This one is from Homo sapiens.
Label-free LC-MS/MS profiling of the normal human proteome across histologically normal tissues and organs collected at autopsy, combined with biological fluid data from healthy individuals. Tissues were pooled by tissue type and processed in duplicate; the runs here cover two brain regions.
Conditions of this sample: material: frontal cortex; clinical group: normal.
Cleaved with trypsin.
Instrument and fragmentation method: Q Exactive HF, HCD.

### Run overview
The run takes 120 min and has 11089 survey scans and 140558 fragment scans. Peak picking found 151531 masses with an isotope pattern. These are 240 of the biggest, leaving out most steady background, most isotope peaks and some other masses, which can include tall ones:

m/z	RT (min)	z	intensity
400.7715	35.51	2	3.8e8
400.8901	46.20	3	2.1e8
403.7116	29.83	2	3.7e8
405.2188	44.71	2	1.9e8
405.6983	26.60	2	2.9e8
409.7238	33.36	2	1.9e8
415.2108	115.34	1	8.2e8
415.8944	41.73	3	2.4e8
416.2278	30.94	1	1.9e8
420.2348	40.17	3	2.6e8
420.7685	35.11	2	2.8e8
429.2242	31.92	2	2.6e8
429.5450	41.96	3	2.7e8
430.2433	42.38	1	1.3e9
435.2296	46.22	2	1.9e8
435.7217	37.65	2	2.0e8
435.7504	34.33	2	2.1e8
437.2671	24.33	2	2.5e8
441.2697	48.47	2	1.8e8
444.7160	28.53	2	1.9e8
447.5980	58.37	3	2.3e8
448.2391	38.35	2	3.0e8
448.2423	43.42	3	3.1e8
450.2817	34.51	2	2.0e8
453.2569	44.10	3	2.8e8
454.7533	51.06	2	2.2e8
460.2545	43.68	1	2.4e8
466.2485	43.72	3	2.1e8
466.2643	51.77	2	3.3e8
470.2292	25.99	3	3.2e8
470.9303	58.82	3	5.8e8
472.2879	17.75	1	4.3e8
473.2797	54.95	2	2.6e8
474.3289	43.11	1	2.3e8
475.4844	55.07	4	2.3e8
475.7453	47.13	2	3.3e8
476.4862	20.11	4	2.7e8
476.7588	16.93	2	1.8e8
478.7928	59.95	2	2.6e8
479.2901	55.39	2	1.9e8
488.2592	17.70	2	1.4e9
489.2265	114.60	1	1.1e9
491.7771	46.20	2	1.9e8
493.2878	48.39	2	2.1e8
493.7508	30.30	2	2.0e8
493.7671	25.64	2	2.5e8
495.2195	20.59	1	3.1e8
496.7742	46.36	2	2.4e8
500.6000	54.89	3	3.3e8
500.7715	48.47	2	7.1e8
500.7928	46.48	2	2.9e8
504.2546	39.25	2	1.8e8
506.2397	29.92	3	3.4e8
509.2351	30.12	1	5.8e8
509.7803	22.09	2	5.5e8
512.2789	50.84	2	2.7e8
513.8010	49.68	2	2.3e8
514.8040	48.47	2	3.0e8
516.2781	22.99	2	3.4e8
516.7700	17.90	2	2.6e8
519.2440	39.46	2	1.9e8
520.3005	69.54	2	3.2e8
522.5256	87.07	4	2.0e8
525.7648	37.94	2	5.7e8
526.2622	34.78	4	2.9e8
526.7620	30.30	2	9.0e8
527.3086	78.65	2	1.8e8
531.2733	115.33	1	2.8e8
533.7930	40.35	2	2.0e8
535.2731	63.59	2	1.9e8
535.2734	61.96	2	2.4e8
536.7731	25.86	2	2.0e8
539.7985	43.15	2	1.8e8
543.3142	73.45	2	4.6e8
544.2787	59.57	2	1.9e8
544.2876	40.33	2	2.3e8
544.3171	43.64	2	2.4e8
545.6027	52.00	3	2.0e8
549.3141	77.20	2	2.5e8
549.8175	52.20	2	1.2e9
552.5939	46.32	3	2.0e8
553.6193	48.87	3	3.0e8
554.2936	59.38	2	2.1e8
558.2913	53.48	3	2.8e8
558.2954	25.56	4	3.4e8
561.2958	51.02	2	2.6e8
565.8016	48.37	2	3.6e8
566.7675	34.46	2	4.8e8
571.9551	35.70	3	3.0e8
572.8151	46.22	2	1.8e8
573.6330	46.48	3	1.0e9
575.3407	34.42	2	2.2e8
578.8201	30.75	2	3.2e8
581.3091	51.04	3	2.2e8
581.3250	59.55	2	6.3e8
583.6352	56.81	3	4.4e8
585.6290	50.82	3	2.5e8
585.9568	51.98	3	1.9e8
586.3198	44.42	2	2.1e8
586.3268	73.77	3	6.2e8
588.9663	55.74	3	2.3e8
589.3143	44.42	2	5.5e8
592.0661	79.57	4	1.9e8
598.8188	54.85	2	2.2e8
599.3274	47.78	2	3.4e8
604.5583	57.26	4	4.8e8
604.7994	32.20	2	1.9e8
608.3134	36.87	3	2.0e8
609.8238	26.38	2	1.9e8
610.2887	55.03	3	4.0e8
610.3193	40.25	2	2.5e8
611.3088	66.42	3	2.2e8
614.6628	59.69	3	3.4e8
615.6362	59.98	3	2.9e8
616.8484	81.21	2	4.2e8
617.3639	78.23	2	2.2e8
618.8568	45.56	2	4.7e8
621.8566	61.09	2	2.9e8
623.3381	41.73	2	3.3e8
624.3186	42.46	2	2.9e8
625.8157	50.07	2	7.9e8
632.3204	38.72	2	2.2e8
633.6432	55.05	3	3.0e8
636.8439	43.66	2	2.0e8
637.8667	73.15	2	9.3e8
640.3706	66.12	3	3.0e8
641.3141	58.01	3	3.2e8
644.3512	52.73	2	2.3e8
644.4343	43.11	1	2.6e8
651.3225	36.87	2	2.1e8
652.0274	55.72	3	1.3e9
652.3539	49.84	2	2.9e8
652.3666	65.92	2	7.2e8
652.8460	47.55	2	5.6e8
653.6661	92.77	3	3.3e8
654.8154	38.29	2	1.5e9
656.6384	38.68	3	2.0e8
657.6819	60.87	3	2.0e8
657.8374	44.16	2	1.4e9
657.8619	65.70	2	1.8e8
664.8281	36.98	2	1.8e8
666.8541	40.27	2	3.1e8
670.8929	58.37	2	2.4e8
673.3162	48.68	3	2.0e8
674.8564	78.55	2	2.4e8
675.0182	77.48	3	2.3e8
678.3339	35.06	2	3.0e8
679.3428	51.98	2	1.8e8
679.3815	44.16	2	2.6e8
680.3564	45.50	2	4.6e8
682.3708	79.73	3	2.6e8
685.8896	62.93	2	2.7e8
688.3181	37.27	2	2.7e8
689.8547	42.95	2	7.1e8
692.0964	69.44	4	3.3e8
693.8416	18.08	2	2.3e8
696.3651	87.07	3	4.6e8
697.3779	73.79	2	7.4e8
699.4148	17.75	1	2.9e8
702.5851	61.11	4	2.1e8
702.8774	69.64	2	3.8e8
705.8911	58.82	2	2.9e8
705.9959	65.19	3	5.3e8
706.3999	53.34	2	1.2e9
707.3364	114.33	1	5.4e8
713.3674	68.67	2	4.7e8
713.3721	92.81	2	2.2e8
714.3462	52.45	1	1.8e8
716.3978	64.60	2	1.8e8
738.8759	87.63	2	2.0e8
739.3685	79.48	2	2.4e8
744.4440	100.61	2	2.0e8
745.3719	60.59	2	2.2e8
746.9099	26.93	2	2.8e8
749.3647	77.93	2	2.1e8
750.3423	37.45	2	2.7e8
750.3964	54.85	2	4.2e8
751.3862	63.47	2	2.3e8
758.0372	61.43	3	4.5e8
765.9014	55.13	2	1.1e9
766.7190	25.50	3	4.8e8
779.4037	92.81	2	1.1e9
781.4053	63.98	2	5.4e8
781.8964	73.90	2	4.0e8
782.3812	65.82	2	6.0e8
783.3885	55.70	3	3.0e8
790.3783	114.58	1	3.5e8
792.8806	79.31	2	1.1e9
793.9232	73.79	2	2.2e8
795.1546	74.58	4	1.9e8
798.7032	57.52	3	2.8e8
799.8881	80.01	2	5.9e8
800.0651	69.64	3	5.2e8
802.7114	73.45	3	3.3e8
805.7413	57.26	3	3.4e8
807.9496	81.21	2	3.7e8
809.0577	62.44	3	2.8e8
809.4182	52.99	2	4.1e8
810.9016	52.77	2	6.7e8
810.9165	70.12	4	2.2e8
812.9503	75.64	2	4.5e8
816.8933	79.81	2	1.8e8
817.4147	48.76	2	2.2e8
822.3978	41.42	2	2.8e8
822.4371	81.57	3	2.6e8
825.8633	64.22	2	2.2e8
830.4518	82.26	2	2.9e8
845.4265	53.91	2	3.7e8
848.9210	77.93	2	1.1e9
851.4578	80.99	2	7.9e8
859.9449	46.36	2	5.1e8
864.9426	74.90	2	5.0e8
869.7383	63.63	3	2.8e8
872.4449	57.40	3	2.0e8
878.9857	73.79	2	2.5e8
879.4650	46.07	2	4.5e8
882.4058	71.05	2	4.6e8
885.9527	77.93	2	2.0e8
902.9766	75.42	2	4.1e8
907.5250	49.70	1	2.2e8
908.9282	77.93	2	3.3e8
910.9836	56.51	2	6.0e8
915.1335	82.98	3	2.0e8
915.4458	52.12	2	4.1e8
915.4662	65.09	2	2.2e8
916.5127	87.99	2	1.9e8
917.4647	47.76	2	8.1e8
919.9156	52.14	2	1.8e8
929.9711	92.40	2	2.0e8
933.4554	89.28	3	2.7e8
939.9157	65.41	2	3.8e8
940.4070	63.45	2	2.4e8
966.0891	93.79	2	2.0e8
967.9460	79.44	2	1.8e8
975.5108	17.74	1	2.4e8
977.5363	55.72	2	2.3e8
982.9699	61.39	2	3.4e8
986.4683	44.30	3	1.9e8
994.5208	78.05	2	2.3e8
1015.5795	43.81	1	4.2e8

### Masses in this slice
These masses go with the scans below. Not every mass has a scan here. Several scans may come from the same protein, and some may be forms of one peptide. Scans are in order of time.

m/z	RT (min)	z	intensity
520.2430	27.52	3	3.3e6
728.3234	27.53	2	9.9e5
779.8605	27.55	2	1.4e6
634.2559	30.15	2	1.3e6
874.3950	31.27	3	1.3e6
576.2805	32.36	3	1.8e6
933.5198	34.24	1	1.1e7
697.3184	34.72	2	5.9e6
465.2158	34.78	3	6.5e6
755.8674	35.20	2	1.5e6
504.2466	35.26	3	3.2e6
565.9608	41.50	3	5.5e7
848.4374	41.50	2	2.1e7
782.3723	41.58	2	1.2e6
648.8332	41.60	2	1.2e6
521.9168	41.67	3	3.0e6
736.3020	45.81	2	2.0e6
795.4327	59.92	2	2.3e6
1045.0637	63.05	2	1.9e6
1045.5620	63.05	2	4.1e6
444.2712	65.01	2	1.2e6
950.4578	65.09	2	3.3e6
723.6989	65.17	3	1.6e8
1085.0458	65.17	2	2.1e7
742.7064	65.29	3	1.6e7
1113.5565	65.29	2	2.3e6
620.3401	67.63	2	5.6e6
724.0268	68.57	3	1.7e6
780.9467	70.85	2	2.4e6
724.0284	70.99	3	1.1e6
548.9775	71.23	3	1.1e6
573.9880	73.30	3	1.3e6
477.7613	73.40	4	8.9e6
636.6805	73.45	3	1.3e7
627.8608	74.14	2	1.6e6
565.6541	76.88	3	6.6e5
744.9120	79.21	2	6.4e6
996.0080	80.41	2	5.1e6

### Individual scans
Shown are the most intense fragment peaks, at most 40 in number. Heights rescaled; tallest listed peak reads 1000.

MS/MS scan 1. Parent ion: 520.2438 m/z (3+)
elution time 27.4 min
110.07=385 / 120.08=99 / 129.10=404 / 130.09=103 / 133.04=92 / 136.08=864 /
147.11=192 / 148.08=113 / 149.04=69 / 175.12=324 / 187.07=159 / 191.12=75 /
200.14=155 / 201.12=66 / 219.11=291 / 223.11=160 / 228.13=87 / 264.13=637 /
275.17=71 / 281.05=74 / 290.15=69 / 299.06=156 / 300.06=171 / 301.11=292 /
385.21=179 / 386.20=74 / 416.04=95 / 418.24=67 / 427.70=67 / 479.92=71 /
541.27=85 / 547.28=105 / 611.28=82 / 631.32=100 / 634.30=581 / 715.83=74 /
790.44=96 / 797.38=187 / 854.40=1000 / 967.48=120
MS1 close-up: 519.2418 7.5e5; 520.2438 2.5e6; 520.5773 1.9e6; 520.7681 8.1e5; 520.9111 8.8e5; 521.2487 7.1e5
Peak labels:
m/z 136.08: Imm-Y
m/z 175.12: y1
m/z 187.07: int(GE)
m/z 200.14: int(NI-CO)
m/z 228.13: int(NI)
m/z 264.13: a2
m/z 290.15: y2
m/z 301.11: int(GEN)
m/z 418.24: y3
m/z 427.70: y7²⁺
m/z 541.27: y9²⁺
m/z 547.28: y4
m/z 715.83: y12²⁺
m/z 797.38: y6
m/z 854.40: y7
m/z 967.48: y8
Suggested sequence: [+57.0215]-AYGENIGYSEKDR (prob. 0.90)
From: Sodium/potassium-transporting ATPase subunit beta-1 (ATP1B1, P05026)

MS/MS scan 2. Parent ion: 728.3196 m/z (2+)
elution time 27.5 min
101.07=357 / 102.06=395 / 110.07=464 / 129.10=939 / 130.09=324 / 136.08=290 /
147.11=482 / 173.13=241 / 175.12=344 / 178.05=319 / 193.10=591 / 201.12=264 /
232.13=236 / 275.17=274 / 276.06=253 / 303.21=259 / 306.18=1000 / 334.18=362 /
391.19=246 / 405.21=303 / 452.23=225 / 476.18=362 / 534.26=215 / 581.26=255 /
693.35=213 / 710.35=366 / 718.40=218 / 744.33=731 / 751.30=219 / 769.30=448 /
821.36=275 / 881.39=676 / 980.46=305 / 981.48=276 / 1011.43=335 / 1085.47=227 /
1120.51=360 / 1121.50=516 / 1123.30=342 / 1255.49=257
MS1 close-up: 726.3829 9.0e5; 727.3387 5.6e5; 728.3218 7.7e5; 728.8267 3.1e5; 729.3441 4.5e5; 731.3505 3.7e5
Peak labels:
m/z 102.06: Imm-E
m/z 110.07: Imm-H
m/z 136.08: Imm-Y
m/z 173.13: a2
m/z 175.12: y1
m/z 201.12: b2
m/z 452.23: y3
m/z 476.18: b4
m/z 581.26: y4
m/z 744.33: y5
m/z 881.39: y6
m/z 980.46: y7
Suggested sequence: VTC[+57.0215]DVHYENYR (prob. 0.99)
From: Septin-5 (SEPTIN5, Q99719)

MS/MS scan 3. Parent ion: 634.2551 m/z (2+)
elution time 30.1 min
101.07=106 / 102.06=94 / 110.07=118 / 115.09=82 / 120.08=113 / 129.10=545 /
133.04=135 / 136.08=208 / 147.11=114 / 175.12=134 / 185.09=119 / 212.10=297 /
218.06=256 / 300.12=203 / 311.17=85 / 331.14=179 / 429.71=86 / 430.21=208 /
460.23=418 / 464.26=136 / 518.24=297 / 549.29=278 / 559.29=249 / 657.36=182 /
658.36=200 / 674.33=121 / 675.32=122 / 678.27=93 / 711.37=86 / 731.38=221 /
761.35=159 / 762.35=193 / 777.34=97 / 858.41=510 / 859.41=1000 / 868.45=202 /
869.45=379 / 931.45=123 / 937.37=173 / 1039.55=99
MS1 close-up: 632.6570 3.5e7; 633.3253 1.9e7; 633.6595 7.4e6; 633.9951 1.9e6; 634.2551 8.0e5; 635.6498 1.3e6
Peak labels:
m/z 129.10: y1-H2O
m/z 133.04: a1
m/z 147.11: y1
m/z 218.06: b2
m/z 331.14: b3
m/z 518.24: y4
m/z 678.27: y5
m/z 777.34: y6
m/z 937.37: y7
Suggested sequence: C[+57.0215]GLC[+57.0215]VC[+57.0215]PC[+57.0215]NK (prob. 0.99)
From: Synaptosomal-associated protein 25 (SNAP25, P60880)

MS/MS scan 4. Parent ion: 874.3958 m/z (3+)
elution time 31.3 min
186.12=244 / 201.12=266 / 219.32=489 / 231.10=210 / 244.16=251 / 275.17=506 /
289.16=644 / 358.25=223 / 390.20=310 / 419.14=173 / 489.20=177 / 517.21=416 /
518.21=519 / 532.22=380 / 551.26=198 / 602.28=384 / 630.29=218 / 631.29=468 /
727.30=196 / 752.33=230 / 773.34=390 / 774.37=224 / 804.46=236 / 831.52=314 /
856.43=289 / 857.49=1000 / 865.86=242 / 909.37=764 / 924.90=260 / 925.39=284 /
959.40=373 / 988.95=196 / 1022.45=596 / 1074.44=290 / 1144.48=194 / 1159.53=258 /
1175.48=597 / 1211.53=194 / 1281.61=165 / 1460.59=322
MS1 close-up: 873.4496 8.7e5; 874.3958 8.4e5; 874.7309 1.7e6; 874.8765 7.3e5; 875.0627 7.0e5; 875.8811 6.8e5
Peak labels:
m/z 201.12: b2
m/z 275.17: y3
m/z 390.20: y4
m/z 419.14: int(STDD)
m/z 532.22: b5
m/z 602.28: y6
m/z 631.29: b11²⁺
m/z 773.34: y8
m/z 774.37: b14²⁺
m/z 856.43: b8-H2O
m/z 865.86: y17-NH3²⁺
m/z 924.90: y18²⁺
m/z 959.40: y10
m/z 988.95: y19²⁺
m/z 1074.44: y11
m/z 1175.48: y12
Suggested sequence: LSTDDLKTEEEGKTDGEGNPDDGAK (prob. 0.99)
From: Sodium channel regulatory subunit beta-2 (SCN2B, O60939)

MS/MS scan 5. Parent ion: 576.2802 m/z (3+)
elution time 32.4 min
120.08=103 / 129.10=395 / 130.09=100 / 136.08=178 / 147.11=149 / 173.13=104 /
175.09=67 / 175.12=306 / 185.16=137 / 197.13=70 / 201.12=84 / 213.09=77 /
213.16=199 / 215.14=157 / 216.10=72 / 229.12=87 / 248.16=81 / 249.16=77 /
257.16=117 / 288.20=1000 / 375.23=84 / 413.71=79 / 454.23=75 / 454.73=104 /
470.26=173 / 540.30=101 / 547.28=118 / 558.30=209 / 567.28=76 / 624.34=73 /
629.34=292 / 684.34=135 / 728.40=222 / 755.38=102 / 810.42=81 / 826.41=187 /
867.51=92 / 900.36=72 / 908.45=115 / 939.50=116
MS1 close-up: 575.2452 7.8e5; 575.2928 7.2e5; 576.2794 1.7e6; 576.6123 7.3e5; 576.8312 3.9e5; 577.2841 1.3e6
Peak labels:
m/z 175.12: y1
m/z 558.30: y5
m/z 629.34: y6
m/z 728.40: y7
m/z 900.36: b8
Suggested sequence: [+57.0215]-AWGNNQDGVVASQPAR (prob. 0.35)
From: Synaptosomal-associated protein 25 (SNAP25, P60880), if the peptide is right

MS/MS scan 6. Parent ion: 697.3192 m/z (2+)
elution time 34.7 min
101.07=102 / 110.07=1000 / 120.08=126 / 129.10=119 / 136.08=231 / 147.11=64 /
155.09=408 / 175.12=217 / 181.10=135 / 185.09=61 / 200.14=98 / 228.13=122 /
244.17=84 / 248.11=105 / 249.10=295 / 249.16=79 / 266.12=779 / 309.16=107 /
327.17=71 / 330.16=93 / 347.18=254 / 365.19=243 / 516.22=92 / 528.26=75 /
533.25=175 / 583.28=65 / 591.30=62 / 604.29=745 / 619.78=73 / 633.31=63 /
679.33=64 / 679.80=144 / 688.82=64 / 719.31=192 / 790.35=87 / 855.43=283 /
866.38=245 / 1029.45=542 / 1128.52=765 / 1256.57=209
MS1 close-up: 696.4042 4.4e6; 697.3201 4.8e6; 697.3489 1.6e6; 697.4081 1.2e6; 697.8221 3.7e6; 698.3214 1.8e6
Peak labels:
m/z 101.07: Imm-Q
m/z 110.07: Imm-H
m/z 120.08: Imm-F
m/z 136.08: Imm-Y
m/z 175.12: y1
m/z 200.14: int(QV-CO)
m/z 228.13: int(QV)
m/z 248.11: b2-H2O
m/z 249.10: b2-NH3
m/z 266.12: b2
m/z 347.18: b3-H2O
m/z 365.19: b3
m/z 516.22: y4-NH3
m/z 528.26: b4
m/z 533.25: y4
m/z 604.29: y5
m/z 619.78: y10-H2O²⁺
m/z 719.31: y6
m/z 790.35: b6
m/z 866.38: y7
m/z 1029.45: y8
m/z 1128.52: y9
m/z 1256.57: y10
Suggested sequence: HQVYFDAPTC[+57.0215]R (prob. 0.99)
From: Synaptophysin (SYP, P08247)

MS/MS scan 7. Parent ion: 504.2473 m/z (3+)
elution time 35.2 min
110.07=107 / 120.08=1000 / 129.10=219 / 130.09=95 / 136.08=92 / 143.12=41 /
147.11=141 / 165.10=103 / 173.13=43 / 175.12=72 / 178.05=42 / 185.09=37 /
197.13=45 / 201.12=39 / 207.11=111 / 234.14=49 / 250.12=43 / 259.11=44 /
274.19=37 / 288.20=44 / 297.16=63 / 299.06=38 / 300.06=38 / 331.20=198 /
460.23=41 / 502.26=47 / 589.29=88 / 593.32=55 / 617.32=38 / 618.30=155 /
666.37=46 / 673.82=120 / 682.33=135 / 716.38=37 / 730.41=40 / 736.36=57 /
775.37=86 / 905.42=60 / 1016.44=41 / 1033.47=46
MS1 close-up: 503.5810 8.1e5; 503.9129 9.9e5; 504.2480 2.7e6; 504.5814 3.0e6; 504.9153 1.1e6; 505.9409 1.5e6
Peak labels:
m/z 120.08: Imm-F
m/z 129.10: y1-H2O
m/z 130.09: y1-NH3
m/z 147.11: y1
m/z 185.09: int(PS)
m/z 234.14: y2
m/z 259.11: b2-NH3
m/z 331.20: y3
m/z 502.26: y5
m/z 589.29: y6
m/z 618.30: y11²⁺
m/z 682.33: y12²⁺
m/z 736.36: y7
m/z 775.37: b6
m/z 905.42: b7-NH3
Suggested sequence: FQDRVEFSGNPSK (prob. 0.99)
From: Sodium channel regulatory subunit beta-2 (SCN2B, O60939)

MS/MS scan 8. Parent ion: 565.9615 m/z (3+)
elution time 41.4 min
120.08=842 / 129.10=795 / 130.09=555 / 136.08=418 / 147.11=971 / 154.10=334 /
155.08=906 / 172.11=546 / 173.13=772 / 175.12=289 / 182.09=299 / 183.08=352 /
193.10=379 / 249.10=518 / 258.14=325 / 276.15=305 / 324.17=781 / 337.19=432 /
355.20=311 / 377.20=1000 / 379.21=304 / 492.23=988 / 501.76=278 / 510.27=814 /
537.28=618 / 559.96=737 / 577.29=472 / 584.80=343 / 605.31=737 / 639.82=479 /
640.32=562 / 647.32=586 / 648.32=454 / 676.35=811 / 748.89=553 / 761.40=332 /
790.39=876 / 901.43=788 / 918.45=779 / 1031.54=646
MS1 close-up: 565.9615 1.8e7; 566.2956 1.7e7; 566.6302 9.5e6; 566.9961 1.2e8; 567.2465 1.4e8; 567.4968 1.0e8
Peak labels:
m/z 129.10: y1-H2O
m/z 130.09: y1-NH3
m/z 147.11: y1
m/z 172.11: a2
m/z 182.09: b2-H2O
m/z 183.08: b2-NH3
m/z 258.14: y2-H2O
m/z 276.15: y2
m/z 324.17: b6-H2O²⁺
m/z 377.20: y3
m/z 379.21: int(IQH)
m/z 492.23: y4
m/z 501.76: b9-H2O²⁺
m/z 510.27: b5-H2O
m/z 537.28: b10-H2O²⁺
m/z 559.96: precursor-H2O³⁺
m/z 584.80: y10²⁺
m/z 605.31: y5
m/z 639.82: y11-H2O²⁺
m/z 640.32: y11-NH3²⁺
m/z 647.32: b6-H2O
m/z 676.35: y6
m/z 748.89: y13²⁺
m/z 761.40: b7-NH3
m/z 790.39: y7
m/z 901.43: y8-NH3
m/z 918.45: y8
m/z 1031.54: y9
Suggested sequence: QASIQHIQNAIDTEK (prob. 0.99)
From: ATP synthase peripheral stalk subunit b, mitochondrial (ATP5PB, P24539)

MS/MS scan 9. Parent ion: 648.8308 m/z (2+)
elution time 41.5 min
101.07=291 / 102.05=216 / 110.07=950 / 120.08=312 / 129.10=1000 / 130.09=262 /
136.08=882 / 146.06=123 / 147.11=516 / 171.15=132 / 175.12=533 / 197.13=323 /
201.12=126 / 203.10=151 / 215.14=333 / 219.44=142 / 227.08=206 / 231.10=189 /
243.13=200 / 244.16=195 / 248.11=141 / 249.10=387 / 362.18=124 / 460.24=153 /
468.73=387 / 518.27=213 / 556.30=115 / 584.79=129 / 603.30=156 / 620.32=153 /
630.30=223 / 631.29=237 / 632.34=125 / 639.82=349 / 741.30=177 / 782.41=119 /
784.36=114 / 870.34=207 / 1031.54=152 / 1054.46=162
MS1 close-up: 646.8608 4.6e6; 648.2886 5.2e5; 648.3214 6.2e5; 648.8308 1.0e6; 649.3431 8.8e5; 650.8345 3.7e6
Compared with scan 8, the neutral mass is about 399.22 Da lighter. Shared peaks include that scan's y1, y9 and y10²⁺.
Peak labels:
m/z 101.07: a1
m/z 102.05: Imm-E
m/z 110.07: Imm-H
m/z 129.10: y1-H2O
m/z 130.09: y1-NH3
m/z 147.11: y1
m/z 248.11: b2-H2O
m/z 249.10: b2-NH3
m/z 362.18: b3-NH3
m/z 584.79: y10²⁺
m/z 603.30: b5-H2O
m/z 639.82: precursor-H2O²⁺
m/z 1031.54: y9
Suggested sequence: QHIQNAIDTEK (prob. 0.80)
From: ATP synthase peripheral stalk subunit b, mitochondrial (ATP5PB, P24539), if the peptide is right

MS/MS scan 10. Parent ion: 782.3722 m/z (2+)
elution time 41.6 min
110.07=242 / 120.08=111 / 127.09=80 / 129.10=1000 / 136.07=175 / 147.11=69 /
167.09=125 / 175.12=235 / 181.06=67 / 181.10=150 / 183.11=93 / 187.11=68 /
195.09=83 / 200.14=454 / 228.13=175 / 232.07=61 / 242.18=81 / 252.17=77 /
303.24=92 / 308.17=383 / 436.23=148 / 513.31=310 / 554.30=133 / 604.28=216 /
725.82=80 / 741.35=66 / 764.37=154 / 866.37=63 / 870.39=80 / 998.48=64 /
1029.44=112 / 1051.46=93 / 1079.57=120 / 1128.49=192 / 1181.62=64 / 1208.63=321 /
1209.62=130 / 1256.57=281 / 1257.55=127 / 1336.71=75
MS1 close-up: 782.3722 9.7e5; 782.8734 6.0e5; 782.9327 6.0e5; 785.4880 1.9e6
Against scan 6, this peptide measures about 170.11 Da heavier. Shared peaks include scan 6's y1, y5, y7, y8, y9 and y10. Shifted by that mass: scan 6's b2 to 436.23 (b3 here).
Peak labels:
m/z 110.07: Imm-H
m/z 120.08: Imm-F
m/z 136.07: Imm-Y
m/z 175.12: y1
m/z 308.17: b2
m/z 436.23: b3
m/z 604.28: y5
m/z 725.82: y11²⁺
m/z 866.37: y7
m/z 1029.44: y8
m/z 1128.49: y9
m/z 1256.57: y10
Suggested sequence: LH[+57.0215]QVYFDAPTC[+57.0215]R (prob. 0.75) / [+57.0215]-LHQVYFDAPTC[+57.0215]R (prob. 0.15)
From: Synaptophysin (SYP, P08247)

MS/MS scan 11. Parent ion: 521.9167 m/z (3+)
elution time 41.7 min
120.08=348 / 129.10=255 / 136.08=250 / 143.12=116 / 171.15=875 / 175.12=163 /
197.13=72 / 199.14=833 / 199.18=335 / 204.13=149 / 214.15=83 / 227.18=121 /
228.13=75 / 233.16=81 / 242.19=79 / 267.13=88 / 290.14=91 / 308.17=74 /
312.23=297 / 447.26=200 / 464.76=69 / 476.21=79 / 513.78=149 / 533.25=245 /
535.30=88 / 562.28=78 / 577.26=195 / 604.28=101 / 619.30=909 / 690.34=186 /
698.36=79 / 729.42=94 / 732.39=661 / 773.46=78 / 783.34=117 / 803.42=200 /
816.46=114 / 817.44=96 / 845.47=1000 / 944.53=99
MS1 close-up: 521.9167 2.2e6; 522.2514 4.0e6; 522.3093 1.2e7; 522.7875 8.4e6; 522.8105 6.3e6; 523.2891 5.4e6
Peak labels:
m/z 120.08: Imm-F
m/z 136.08: Imm-Y
m/z 143.12: a1
m/z 175.12: y1
m/z 267.13: y4²⁺
m/z 308.17: b2
m/z 533.25: y4
m/z 535.30: b4
m/z 604.28: y5
m/z 698.36: b5
Suggested sequence: [+57.0215]-LHQVYFDAPTC[+57.0215]R (prob. 0.45) / LH[+57.0215]QVYFDAPTC[+57.0215]R (prob. 0.25)
From: Synaptophysin (SYP, P08247), if the peptide is right

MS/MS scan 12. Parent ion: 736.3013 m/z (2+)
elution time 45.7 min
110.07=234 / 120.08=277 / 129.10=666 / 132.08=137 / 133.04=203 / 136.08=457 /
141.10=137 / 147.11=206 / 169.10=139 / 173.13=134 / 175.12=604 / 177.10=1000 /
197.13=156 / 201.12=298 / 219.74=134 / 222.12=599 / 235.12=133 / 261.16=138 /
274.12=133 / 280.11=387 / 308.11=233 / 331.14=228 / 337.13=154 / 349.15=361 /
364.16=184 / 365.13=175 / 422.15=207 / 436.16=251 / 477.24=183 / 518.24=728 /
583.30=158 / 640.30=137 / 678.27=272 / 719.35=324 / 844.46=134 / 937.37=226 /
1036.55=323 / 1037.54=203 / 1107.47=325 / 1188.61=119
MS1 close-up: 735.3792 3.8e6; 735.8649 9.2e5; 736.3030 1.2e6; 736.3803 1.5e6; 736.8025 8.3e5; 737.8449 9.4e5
Against scan 3, this peptide measures about 204.09 Da heavier. The peaks in common include scan 3's y1, y4, y5 and y7. Shifted by that mass: scan 3's b2 to 422.15 (b3 here).
Peak labels:
m/z 120.08: Imm-F
m/z 129.10: y1-H2O
m/z 133.04: Imm-C(cam)
m/z 147.11: y1
m/z 177.10: a1
m/z 261.16: y2
m/z 331.14: int(C[+57.0215]GL)
m/z 337.13: a2
m/z 365.13: b2
m/z 422.15: b3
m/z 518.24: y4
m/z 678.27: y5
m/z 937.37: y7
m/z 1107.47: y9
Suggested sequence: [+57.0215]-FC[+57.0215]GLC[+57.0215]VC[+57.0215]PC[+57.0215]NK (prob. 0.75)
From: Synaptosomal-associated protein 25 (SNAP25, P60880), if the peptide is right

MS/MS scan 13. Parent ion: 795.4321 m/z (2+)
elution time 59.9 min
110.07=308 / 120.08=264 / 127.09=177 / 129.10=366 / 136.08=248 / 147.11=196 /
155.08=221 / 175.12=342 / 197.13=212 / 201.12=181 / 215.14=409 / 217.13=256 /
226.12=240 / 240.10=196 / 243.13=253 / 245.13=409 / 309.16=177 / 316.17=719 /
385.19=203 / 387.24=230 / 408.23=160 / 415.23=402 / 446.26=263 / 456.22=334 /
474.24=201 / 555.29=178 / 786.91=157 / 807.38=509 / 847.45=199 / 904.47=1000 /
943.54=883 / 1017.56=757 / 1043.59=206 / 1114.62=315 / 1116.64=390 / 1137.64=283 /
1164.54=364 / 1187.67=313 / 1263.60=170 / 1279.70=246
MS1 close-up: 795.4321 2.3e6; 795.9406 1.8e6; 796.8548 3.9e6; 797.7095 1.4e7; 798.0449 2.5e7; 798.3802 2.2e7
Peak labels:
m/z 120.08: Imm-F
m/z 129.10: y1-H2O
m/z 147.11: y1
m/z 201.12: y2-NH3
m/z 316.17: int(APF)
m/z 385.19: b4-H2O
m/z 415.23: int(PFAV)
m/z 446.26: y4
m/z 456.22: b5-H2O
m/z 474.24: b5
m/z 555.29: b6-H2O
m/z 786.91: precursor-NH3²⁺
m/z 847.45: y8
m/z 904.47: y9
m/z 1017.56: y10
m/z 1116.64: y11
m/z 1187.67: y12
Suggested sequence: SAPFAVIGSNTVVEAK (prob. 0.90)
From: Septin-5 (SEPTIN5, Q99719)

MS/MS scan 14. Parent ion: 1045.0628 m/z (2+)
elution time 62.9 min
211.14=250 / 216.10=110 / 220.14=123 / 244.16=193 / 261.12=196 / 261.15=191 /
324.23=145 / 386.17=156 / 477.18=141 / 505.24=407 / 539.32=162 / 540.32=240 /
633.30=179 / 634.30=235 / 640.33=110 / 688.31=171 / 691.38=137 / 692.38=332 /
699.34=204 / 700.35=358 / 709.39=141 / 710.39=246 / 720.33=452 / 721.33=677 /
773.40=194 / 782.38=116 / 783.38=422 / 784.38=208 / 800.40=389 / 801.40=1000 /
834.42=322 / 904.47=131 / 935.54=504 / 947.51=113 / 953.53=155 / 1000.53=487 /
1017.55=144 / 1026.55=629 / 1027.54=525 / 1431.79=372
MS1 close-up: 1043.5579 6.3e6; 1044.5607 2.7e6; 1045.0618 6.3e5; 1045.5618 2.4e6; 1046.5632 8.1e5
Peak labels:
m/z 640.33: b6-H2O
m/z 904.47: y9
m/z 1000.53: y10-NH3
m/z 1017.55: y10
m/z 1431.79: y14
Suggested sequence: ELKESAPFAVIGSNTVVEAK (prob. 0.60)
From: Septin-5 (SEPTIN5, Q99719), if the peptide is right

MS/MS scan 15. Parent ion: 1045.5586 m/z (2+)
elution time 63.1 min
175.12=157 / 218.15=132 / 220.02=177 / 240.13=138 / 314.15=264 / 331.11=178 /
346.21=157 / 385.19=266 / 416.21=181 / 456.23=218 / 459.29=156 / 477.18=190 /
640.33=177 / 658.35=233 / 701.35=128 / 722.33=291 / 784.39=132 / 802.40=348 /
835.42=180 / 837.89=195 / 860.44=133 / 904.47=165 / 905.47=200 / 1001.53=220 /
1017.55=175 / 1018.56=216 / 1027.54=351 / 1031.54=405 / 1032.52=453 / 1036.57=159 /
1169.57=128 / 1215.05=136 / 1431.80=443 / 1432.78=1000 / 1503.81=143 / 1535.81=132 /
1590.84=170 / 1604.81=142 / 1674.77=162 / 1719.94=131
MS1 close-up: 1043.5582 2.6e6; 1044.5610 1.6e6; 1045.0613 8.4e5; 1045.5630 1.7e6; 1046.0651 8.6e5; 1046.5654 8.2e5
Peak labels:
m/z 218.15: y2
m/z 640.33: b6-H2O
m/z 658.35: b6
m/z 860.44: y17²⁺
m/z 905.47: y9
m/z 1001.53: y10-NH3
m/z 1018.56: y10
m/z 1036.57: precursor-H2O²⁺
m/z 1432.78: y14
m/z 1503.81: y15
m/z 1590.84: y16
Suggested sequence: ELKESAPFAVIGSN[+0.9840]TVVEAK (prob. 0.60)
From: Septin-5 (SEPTIN5, Q99719), if the peptide is right

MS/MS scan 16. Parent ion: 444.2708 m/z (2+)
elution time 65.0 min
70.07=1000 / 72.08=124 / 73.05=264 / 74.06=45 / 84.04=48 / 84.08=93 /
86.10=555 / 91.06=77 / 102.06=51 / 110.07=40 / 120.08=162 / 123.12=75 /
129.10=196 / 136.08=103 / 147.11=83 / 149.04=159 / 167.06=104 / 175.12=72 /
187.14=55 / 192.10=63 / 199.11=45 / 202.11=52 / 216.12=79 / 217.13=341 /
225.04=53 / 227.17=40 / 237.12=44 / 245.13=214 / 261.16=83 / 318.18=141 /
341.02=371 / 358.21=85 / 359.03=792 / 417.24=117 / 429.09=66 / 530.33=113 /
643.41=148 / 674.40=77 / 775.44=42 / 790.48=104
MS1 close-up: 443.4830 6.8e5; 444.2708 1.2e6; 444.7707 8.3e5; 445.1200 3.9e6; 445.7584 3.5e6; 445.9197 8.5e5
Peak labels:
m/z 70.07: Imm-P
m/z 72.08: Imm-V
m/z 84.08: Imm-K-NH3
m/z 86.10: Imm-L/I
m/z 120.08: Imm-F
m/z 129.10: y1-H2O
m/z 147.11: y1
m/z 217.13: a2
m/z 227.17: int(LL)
m/z 245.13: b2
m/z 261.16: y2
m/z 318.18: y3
m/z 358.21: b3
m/z 417.24: y4
m/z 530.33: y5
m/z 643.41: y6
m/z 790.48: y7
Suggested sequence: PFLLVGNK (prob. 0.99)
From: Ras-related protein Ral-A (RALA, P11233)

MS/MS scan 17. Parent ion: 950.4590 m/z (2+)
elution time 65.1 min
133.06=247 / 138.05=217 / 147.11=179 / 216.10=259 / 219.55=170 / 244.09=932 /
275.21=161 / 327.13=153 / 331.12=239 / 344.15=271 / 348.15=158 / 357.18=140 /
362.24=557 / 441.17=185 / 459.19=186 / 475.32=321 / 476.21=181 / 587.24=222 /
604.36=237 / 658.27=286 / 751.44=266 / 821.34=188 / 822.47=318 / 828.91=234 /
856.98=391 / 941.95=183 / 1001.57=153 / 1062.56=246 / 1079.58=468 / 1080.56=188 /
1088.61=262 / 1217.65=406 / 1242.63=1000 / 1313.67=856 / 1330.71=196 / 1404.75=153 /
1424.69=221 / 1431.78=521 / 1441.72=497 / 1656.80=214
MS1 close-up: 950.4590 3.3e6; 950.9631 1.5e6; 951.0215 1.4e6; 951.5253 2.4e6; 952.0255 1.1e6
Peak labels:
m/z 147.11: y1
m/z 216.10: a2
m/z 244.09: b2
m/z 275.21: y2
m/z 331.12: b3
m/z 344.15: int(QSQ)
m/z 348.15: int(EAF)
m/z 362.24: y3
m/z 441.17: b4-H2O
m/z 459.19: b4
m/z 475.32: y4
m/z 587.24: b5
m/z 604.36: y5
m/z 658.27: b6
m/z 751.44: y6
m/z 821.34: b7
m/z 822.47: y7
m/z 828.91: y14²⁺
m/z 941.95: precursor-NH3²⁺
m/z 1062.56: y9-NH3
m/z 1079.58: y9
m/z 1242.63: y10
m/z 1313.67: y11
m/z 1424.69: y12-NH3
m/z 1441.72: y12
m/z 1656.80: y14
Suggested sequence: DQSQQAYQEAFEISKK (prob. 0.99)
From: 14-3-3 protein zeta/delta (YWHAZ, P63104)

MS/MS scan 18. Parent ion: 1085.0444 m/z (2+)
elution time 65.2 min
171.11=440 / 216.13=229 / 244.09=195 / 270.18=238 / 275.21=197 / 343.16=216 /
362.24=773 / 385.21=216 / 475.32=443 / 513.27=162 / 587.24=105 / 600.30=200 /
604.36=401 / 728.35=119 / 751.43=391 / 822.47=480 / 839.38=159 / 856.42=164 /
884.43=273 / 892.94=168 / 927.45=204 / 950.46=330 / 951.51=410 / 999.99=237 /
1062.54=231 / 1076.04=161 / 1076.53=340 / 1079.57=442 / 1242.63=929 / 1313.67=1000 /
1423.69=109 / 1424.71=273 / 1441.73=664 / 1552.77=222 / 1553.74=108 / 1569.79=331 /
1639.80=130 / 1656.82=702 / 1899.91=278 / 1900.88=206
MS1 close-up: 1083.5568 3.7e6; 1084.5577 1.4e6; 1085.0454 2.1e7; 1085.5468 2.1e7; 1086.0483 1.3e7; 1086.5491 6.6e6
Against scan 17, the neutral mass is about 269.17 Da heavier. Shared peaks include that scan's y5, y6, y7, y9, y10, y11, y12 and y14. Moved by the same mass: scan 17's b2 to 513.27 (b5 here), b3 to 600.30 (b6 here), b4 to 728.35 (b7 here), b5 to 856.42 (b8 here), b6 to 927.45 (b9 here).
Peak labels:
m/z 171.11: b2
m/z 216.13: int(SK)
m/z 244.09: int(DQ)
m/z 270.18: b3
m/z 275.21: y2
m/z 343.16: int(VDQ)
m/z 362.24: y3
m/z 385.21: b4
m/z 475.32: y4
m/z 513.27: b5
m/z 600.30: b6
m/z 604.36: y5
m/z 728.35: b7
m/z 751.43: y6
m/z 822.47: y7
m/z 856.42: b8
m/z 884.43: y15-NH3²⁺
m/z 892.94: y15²⁺
m/z 927.45: b9
m/z 950.46: y16²⁺
m/z 951.51: y8
m/z 999.99: y17²⁺
m/z 1062.54: y9-NH3
m/z 1076.04: precursor-H2O²⁺
m/z 1076.53: precursor-NH3²⁺
m/z 1079.57: y9
m/z 1242.63: y10
m/z 1313.67: y11
m/z 1424.71: y12-NH3
m/z 1441.73: y12
m/z 1552.77: y13-NH3
m/z 1569.79: y13
m/z 1639.80: y14-NH3
m/z 1656.82: y14
m/z 1899.91: y16
Suggested sequence: GIVDQSQQAYQEAFEISKK (prob. 0.99)
From: 14-3-3 protein zeta/delta (YWHAZ, P63104)

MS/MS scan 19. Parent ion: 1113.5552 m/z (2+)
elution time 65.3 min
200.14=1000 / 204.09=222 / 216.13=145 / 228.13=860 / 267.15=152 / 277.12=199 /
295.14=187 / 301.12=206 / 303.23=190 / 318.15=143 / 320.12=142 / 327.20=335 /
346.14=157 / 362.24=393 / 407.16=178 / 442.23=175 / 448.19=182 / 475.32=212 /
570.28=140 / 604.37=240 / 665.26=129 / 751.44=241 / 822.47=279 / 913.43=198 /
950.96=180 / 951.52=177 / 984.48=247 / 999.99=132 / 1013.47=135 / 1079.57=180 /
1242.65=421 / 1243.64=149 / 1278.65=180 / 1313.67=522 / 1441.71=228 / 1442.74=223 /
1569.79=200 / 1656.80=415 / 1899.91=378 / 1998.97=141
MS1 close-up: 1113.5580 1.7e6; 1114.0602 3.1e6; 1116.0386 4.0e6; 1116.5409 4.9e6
Relative to scan 18, this peptide measures about 57.02 Da heavier. Shared peaks include scan 18's y8, y9, y11, y12, y13, y14, y16 and y17²⁺. Shifted by that mass: that scan's b2 to 228.13, b3 to 327.20, b4 to 442.23, b5 to 570.28, b8 to 913.43.
Peak labels:
m/z 200.14: a2
m/z 216.13: int(SK)
m/z 228.13: b2
m/z 277.12: int(FE)
m/z 327.20: b3
m/z 362.24: y3
m/z 442.23: b4
m/z 475.32: y4
m/z 570.28: b5
m/z 604.37: y5
m/z 751.44: y6
m/z 822.47: y7
m/z 913.43: b8
m/z 951.52: y8
m/z 984.48: b9
m/z 999.99: y17²⁺
m/z 1079.57: y9
m/z 1313.67: y11
m/z 1441.71: y12
m/z 1569.79: y13
m/z 1656.80: y14
m/z 1899.91: y16
m/z 1998.97: y17
Suggested sequence: [+57.0215]-GIVDQSQQAYQEAFEISKK (prob. 0.70)
From: 14-3-3 protein zeta/delta (YWHAZ, P63104), if the peptide is right

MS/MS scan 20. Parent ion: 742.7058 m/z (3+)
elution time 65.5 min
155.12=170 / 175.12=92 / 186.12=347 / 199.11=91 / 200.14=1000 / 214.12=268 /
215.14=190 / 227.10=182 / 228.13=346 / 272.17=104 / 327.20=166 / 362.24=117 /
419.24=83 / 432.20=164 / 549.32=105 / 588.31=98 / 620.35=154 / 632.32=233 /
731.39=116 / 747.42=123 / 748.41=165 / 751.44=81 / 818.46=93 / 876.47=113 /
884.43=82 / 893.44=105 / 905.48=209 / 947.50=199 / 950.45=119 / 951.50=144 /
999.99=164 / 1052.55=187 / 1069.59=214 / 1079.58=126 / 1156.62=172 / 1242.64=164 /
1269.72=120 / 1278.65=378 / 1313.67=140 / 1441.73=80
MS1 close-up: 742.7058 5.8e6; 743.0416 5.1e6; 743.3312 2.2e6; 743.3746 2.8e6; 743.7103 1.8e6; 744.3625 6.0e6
Relative to scan 18, this peptide measures about 57.02 Da heavier. Recurring here: that scan's y3, y6, y9, y10, y11, y12, y16²⁺ and y17²⁺. Moved by the same mass: that scan's b2 to 228.13, b3 to 327.20.
Peak labels:
m/z 200.14: a2
m/z 228.13: b2
m/z 327.20: b3
m/z 362.24: y3
m/z 751.44: y6
m/z 884.43: y15-NH3²⁺
m/z 950.45: y16²⁺
m/z 999.99: y17²⁺
m/z 1079.58: y9
m/z 1242.64: y10
m/z 1313.67: y11
m/z 1441.73: y12
Suggested sequence: [+57.0215]-GIVDQSQQAYQEAFEISKK (prob. 0.70)
From: 14-3-3 protein zeta/delta (YWHAZ, P63104), if the peptide is right

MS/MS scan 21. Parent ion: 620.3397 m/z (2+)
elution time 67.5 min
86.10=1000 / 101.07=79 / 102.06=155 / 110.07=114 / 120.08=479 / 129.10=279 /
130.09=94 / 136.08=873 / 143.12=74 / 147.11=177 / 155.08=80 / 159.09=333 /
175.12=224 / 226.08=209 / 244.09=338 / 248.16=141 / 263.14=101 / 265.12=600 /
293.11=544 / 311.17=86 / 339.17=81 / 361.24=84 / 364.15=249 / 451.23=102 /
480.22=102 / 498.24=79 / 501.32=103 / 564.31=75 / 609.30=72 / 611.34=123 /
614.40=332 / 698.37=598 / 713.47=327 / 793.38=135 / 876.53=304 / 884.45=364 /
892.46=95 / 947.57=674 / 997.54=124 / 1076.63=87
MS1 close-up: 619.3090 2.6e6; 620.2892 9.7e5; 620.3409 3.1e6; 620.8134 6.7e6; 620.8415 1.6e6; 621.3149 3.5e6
Peak labels:
m/z 86.10: Imm-L/I
m/z 102.06: Imm-E
m/z 136.08: Imm-Y
m/z 175.12: y1
m/z 263.14: int(YV)
m/z 265.12: a2
m/z 293.11: b2
m/z 364.15: b3
m/z 501.32: y4
m/z 611.34: precursor-H2O²⁺
m/z 614.40: y5
m/z 713.47: y6
m/z 876.53: y7
m/z 947.57: y8
Suggested sequence: YEAYVLNIVR (prob. 0.99)
From: Sodium/potassium-transporting ATPase subunit beta-1 (ATP1B1, P05026)

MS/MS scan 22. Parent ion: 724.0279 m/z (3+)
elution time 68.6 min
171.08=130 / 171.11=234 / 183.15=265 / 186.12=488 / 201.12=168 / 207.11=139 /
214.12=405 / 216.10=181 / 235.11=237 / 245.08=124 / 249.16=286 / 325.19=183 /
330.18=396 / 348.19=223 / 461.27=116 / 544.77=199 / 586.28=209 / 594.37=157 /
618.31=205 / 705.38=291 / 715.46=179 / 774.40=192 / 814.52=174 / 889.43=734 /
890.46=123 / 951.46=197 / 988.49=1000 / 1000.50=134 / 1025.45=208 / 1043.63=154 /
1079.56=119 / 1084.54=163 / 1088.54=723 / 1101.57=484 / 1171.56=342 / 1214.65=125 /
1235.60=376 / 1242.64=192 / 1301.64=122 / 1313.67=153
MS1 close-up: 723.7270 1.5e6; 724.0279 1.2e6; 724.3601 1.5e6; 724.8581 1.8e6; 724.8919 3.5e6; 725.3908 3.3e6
Peak labels:
m/z 171.11: b2
m/z 1000.50: y17²⁺
m/z 1079.56: y9
m/z 1242.64: y10
m/z 1313.67: y11
Suggested sequence: GIVDQ[+0.9840]SQQAYQEAFEISKK (prob. 0.20) / GIVDQSQ[+0.9840]QAYQEAFEISKK (prob. 0.20) / GIVDQSQQ[+0.9840]AYQEAFEISKK (prob. 0.15)
From: 14-3-3 protein zeta/delta (YWHAZ, P63104), if the peptide is right

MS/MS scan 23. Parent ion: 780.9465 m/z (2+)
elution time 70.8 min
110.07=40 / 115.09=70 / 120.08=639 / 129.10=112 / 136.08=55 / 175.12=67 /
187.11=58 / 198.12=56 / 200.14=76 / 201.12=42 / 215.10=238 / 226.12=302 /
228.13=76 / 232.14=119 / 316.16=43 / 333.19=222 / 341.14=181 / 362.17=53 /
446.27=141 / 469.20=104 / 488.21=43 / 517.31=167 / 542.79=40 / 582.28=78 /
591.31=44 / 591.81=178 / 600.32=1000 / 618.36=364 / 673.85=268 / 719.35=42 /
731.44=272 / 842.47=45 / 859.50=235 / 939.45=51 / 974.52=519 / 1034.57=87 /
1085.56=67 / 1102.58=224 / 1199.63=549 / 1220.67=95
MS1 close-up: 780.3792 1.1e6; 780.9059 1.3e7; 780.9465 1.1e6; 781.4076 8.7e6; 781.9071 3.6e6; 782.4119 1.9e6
Peak labels:
m/z 136.08: Imm-Y
m/z 175.12: y1
m/z 200.14: a2
m/z 228.13: b2
m/z 1034.57: y9
m/z 1220.67: y11
Suggested sequence: NLLSVAYK[+57.0215]NVVGAR (prob. 0.35)
From: 14-3-3 protein zeta/delta (YWHAZ, P63104) (or a close relative), if the peptide is right

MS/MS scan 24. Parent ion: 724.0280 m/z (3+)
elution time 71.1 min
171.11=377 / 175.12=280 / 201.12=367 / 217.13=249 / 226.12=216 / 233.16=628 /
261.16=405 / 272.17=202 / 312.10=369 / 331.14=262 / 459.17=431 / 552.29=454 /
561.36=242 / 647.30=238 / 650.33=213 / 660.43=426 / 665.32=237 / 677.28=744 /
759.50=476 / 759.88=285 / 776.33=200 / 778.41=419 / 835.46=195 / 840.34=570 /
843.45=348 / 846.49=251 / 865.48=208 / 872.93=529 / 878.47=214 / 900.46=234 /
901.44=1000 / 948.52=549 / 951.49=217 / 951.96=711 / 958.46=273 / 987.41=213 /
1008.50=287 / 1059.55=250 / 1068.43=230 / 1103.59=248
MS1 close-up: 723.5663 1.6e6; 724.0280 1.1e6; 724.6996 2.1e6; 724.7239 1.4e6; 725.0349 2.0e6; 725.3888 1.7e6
Peak labels: none
Suggested sequence: unassigned

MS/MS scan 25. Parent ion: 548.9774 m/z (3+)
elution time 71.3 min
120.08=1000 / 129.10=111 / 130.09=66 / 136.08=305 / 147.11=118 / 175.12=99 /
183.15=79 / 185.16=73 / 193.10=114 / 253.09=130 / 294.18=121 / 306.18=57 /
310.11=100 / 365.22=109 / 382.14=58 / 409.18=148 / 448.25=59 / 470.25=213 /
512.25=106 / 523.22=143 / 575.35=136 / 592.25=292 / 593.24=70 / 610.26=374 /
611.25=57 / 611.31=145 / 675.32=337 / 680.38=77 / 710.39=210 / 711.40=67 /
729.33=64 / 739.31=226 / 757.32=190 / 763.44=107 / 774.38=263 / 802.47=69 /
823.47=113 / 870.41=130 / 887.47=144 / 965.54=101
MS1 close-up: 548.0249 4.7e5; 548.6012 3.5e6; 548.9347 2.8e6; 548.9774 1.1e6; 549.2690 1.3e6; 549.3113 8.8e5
Peak labels:
m/z 136.08: Imm-Y
m/z 175.12: y1
m/z 470.25: b4
m/z 575.35: y5
m/z 680.38: b6
m/z 802.47: y7
m/z 965.54: y8
Suggested sequence: RQGQPIYNISSLLR (prob. 0.90)
From: Syntaphilin (SNPH, O15079)

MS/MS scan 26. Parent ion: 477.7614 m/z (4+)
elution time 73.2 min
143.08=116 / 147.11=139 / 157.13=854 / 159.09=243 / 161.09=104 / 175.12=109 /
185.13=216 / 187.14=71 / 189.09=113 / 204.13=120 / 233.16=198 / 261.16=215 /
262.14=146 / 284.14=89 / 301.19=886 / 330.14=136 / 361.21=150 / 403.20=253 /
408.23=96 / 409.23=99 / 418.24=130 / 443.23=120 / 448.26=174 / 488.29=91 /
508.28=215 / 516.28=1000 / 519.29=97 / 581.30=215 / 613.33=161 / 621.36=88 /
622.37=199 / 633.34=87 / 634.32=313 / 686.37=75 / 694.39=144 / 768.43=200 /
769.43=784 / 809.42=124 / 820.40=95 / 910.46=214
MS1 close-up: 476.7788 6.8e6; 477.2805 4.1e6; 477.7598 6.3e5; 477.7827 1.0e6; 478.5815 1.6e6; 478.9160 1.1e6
Peak labels:
m/z 161.09: a2
m/z 175.12: y1
m/z 189.09: b2
m/z 418.24: y3
m/z 581.30: y4
m/z 694.39: y5
m/z 809.42: y6
m/z 910.46: y7
Suggested sequence: STLVHSLFLTDLYKDR (prob. 0.90)
From: Septin-5 (SEPTIN5, Q99719)
Apparently also in the isolation window: AIFLFVDK, charge 2, m/z 476.78; its peaks: y1 147.11, b2 185.13, y3 361.21, y4 508.28, y5 621.36, y6 768.43

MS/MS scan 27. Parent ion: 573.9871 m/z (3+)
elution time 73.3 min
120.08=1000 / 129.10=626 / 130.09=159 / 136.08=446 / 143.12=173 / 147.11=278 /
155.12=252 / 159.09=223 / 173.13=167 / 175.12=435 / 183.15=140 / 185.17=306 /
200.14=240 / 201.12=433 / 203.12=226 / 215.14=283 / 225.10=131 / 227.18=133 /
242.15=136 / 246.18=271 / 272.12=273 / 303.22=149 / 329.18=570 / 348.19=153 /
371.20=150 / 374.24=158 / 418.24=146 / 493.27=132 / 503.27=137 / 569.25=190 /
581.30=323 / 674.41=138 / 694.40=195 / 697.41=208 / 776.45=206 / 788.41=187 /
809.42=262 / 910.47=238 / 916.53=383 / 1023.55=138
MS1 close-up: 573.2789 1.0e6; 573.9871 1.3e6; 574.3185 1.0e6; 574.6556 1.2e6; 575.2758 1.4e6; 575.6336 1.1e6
Against scan 26, the neutral mass is about 188.08 Da lighter. Shared peaks include scan 26's y1, y3, y4, y6 and y7.
Peak labels:
m/z 120.08: Imm-F
m/z 136.08: Imm-Y
m/z 175.12: y1
m/z 185.17: a2
m/z 348.19: int(SLF)
m/z 374.24: int(LFL)
m/z 418.24: y3
m/z 503.27: y8-H2O²⁺
m/z 581.30: y4
m/z 697.41: b6
m/z 809.42: y6
m/z 910.47: y7
m/z 1023.55: y8
Suggested sequence: LVHSLFLTDLYKDR (prob. 0.99)
From: Septin-5 (SEPTIN5, Q99719)

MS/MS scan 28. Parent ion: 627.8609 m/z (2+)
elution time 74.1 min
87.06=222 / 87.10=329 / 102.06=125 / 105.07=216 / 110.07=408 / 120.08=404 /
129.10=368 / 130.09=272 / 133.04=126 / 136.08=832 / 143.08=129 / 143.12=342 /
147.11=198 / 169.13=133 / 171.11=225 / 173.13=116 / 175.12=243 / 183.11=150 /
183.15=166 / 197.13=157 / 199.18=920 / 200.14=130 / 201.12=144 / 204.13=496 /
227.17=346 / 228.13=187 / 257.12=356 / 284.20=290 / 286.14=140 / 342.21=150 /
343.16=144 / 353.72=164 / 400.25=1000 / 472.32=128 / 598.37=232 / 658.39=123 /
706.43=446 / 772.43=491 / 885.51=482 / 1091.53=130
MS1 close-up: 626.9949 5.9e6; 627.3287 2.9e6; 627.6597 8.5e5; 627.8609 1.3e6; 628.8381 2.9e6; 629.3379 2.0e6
Peak labels:
m/z 87.06: Imm-N
m/z 143.08: b2
m/z 175.12: y1
m/z 257.12: b3
m/z 342.21: y3-NH3
m/z 472.32: y4
m/z 658.39: y6
m/z 772.43: y7
m/z 885.51: y8
Suggested sequence: AANLLNDALAIR (prob. 0.99)
From: Kinesin light chain 1 (KLC1, Q07866)

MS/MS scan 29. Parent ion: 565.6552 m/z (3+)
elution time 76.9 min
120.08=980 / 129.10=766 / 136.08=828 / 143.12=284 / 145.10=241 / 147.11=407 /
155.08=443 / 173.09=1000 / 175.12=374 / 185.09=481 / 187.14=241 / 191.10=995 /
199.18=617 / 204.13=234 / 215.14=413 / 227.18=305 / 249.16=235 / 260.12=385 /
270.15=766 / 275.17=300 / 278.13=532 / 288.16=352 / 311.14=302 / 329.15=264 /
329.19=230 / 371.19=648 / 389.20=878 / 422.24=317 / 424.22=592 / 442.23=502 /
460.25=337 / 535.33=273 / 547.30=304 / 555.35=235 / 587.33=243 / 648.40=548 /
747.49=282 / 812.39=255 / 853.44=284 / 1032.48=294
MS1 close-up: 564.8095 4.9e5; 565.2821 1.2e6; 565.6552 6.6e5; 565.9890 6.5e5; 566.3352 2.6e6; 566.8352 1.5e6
Peak labels:
m/z 120.08: Imm-F
m/z 129.10: y1-H2O
m/z 147.11: y1
m/z 204.13: y2
m/z 275.17: y3
m/z 422.24: y4
m/z 535.33: y5
m/z 648.40: y6
m/z 747.49: y7
Suggested sequence: FKSQTDQLVLIFAGK (prob. 0.99)
From: Ubiquilin-2 (UBQLN2, Q9UHD9)

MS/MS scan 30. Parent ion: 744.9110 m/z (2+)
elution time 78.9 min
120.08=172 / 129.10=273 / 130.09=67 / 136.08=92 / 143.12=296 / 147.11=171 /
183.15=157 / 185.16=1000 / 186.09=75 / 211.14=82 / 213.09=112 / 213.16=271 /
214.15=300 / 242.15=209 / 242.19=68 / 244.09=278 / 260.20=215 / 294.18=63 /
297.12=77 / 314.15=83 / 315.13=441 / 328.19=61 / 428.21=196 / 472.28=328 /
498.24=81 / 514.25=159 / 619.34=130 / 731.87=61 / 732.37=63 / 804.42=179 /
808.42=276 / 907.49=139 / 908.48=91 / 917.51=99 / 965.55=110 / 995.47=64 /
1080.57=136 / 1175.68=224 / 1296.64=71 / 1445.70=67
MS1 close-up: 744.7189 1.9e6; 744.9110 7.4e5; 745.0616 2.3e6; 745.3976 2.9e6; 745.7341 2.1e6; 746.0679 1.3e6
Peak labels:
m/z 136.08: Imm-Y
m/z 186.09: b2
m/z 297.12: b3-NH3
m/z 314.15: b3
m/z 965.55: y8
m/z 1175.68: y10
Suggested sequence: QGQPIYNISSLLR (prob. 0.75) / LVDKDC[+57.0215]VLNATLK (prob. 0.10)
From: Syntaphilin (SNPH, O15079), if the peptide is right

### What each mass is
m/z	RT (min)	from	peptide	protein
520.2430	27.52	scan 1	[+57.0215]-AYGENIGYSEKDR	ATP1B1
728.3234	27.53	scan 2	VTC[+57.0215]DVHYENYR	SEPTIN5
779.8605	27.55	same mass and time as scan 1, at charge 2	[+57.0215]-AYGENIGYSEKDR	ATP1B1
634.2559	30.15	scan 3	C[+57.0215]GLC[+57.0215]VC[+57.0215]PC[+57.0215]NK	SNAP25
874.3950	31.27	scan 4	LSTDDLKTEEEGKTDGEGNPDDGAK	SCN2B
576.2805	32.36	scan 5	[+57.0215]-AWGNNQDGVVASQPAR (only a guess)	SNAP25, if the peptide is right
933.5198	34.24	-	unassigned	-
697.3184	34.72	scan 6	HQVYFDAPTC[+57.0215]R	SYP
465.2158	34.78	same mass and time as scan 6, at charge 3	HQVYFDAPTC[+57.0215]R	SYP
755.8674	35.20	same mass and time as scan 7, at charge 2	FQDRVEFSGNPSK	SCN2B
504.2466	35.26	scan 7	FQDRVEFSGNPSK	SCN2B
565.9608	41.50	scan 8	QASIQHIQNAIDTEK	ATP5PB
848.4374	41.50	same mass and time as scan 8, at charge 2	QASIQHIQNAIDTEK	ATP5PB
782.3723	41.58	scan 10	LH[+57.0215]QVYFDAPTC[+57.0215]R (site uncertain)	SYP
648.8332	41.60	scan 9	QHIQNAIDTEK (uncertain)	ATP5PB, if the peptide is right
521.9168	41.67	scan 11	[+57.0215]-LHQVYFDAPTC[+57.0215]R (only a guess)	SYP, if the peptide is right
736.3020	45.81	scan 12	[+57.0215]-FC[+57.0215]GLC[+57.0215]VC[+57.0215]PC[+57.0215]NK (uncertain)	SNAP25, if the peptide is right
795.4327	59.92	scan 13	SAPFAVIGSNTVVEAK	SEPTIN5
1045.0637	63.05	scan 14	ELKESAPFAVIGSNTVVEAK (uncertain)	SEPTIN5, if the peptide is right
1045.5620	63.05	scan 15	ELKESAPFAVIGSN[+0.9840]TVVEAK (uncertain)	SEPTIN5, if the peptide is right
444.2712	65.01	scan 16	PFLLVGNK	RALA
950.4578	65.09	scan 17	DQSQQAYQEAFEISKK	YWHAZ
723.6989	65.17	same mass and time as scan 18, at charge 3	GIVDQSQQAYQEAFEISKK	YWHAZ
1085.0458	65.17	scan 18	GIVDQSQQAYQEAFEISKK	YWHAZ
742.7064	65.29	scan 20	[+57.0215]-GIVDQSQQAYQEAFEISKK (uncertain)	YWHAZ, if the peptide is right
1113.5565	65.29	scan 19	[+57.0215]-GIVDQSQQAYQEAFEISKK (uncertain)	YWHAZ, if the peptide is right
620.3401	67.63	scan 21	YEAYVLNIVR	ATP1B1
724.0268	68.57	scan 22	GIVDQ[+0.9840]SQQAYQEAFEISKK (only a guess)	YWHAZ, if the peptide is right
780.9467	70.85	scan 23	NLLSVAYK[+57.0215]NVVGAR (only a guess)	YWHAZ (or a close relative), if the peptide is right
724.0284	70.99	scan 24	unassigned	-
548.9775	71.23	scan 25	RQGQPIYNISSLLR	SNPH
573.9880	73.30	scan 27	LVHSLFLTDLYKDR	SEPTIN5
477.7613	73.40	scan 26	STLVHSLFLTDLYKDR	SEPTIN5
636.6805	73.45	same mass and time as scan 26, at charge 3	STLVHSLFLTDLYKDR	SEPTIN5
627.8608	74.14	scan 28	AANLLNDALAIR	KLC1
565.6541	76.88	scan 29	FKSQTDQLVLIFAGK	UBQLN2
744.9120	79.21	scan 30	QGQPIYNISSLLR (uncertain)	SNPH, if the peptide is right
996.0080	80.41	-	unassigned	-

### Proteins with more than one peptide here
- Scans 1 and 21: 2 peptides of Sodium/potassium-transporting ATPase subunit beta-1 (ATP1B1, P05026). These scans cover residues 98-107 and 278-290 of its 303 residues.
- Scans 2, 13, 26 and 27: 4 peptides of Septin-5 (SEPTIN5, Q99719). These scans cover residues 58-73, 241-256 and 298-308 of its 369 residues. Scans 14 and 15 may belong here too.
- Scans 4 and 7: 2 peptides of Sodium channel regulatory subunit beta-2 (SCN2B, O60939). These scans cover residues 95-107 and 191-215 of its 215 residues.
- Scans 6 and 10: 2 peptides of Synaptophysin (SYP, P08247). These scans cover residues 77-88 of its 313 residues. Scan 11 may belong here too.
- Scans 17 and 18: 2 peptides of 14-3-3 protein zeta/delta (YWHAZ, P63104). These scans cover residues 140-158 of its 245 residues. Scans 19, 20, 22 and 23 may belong here too.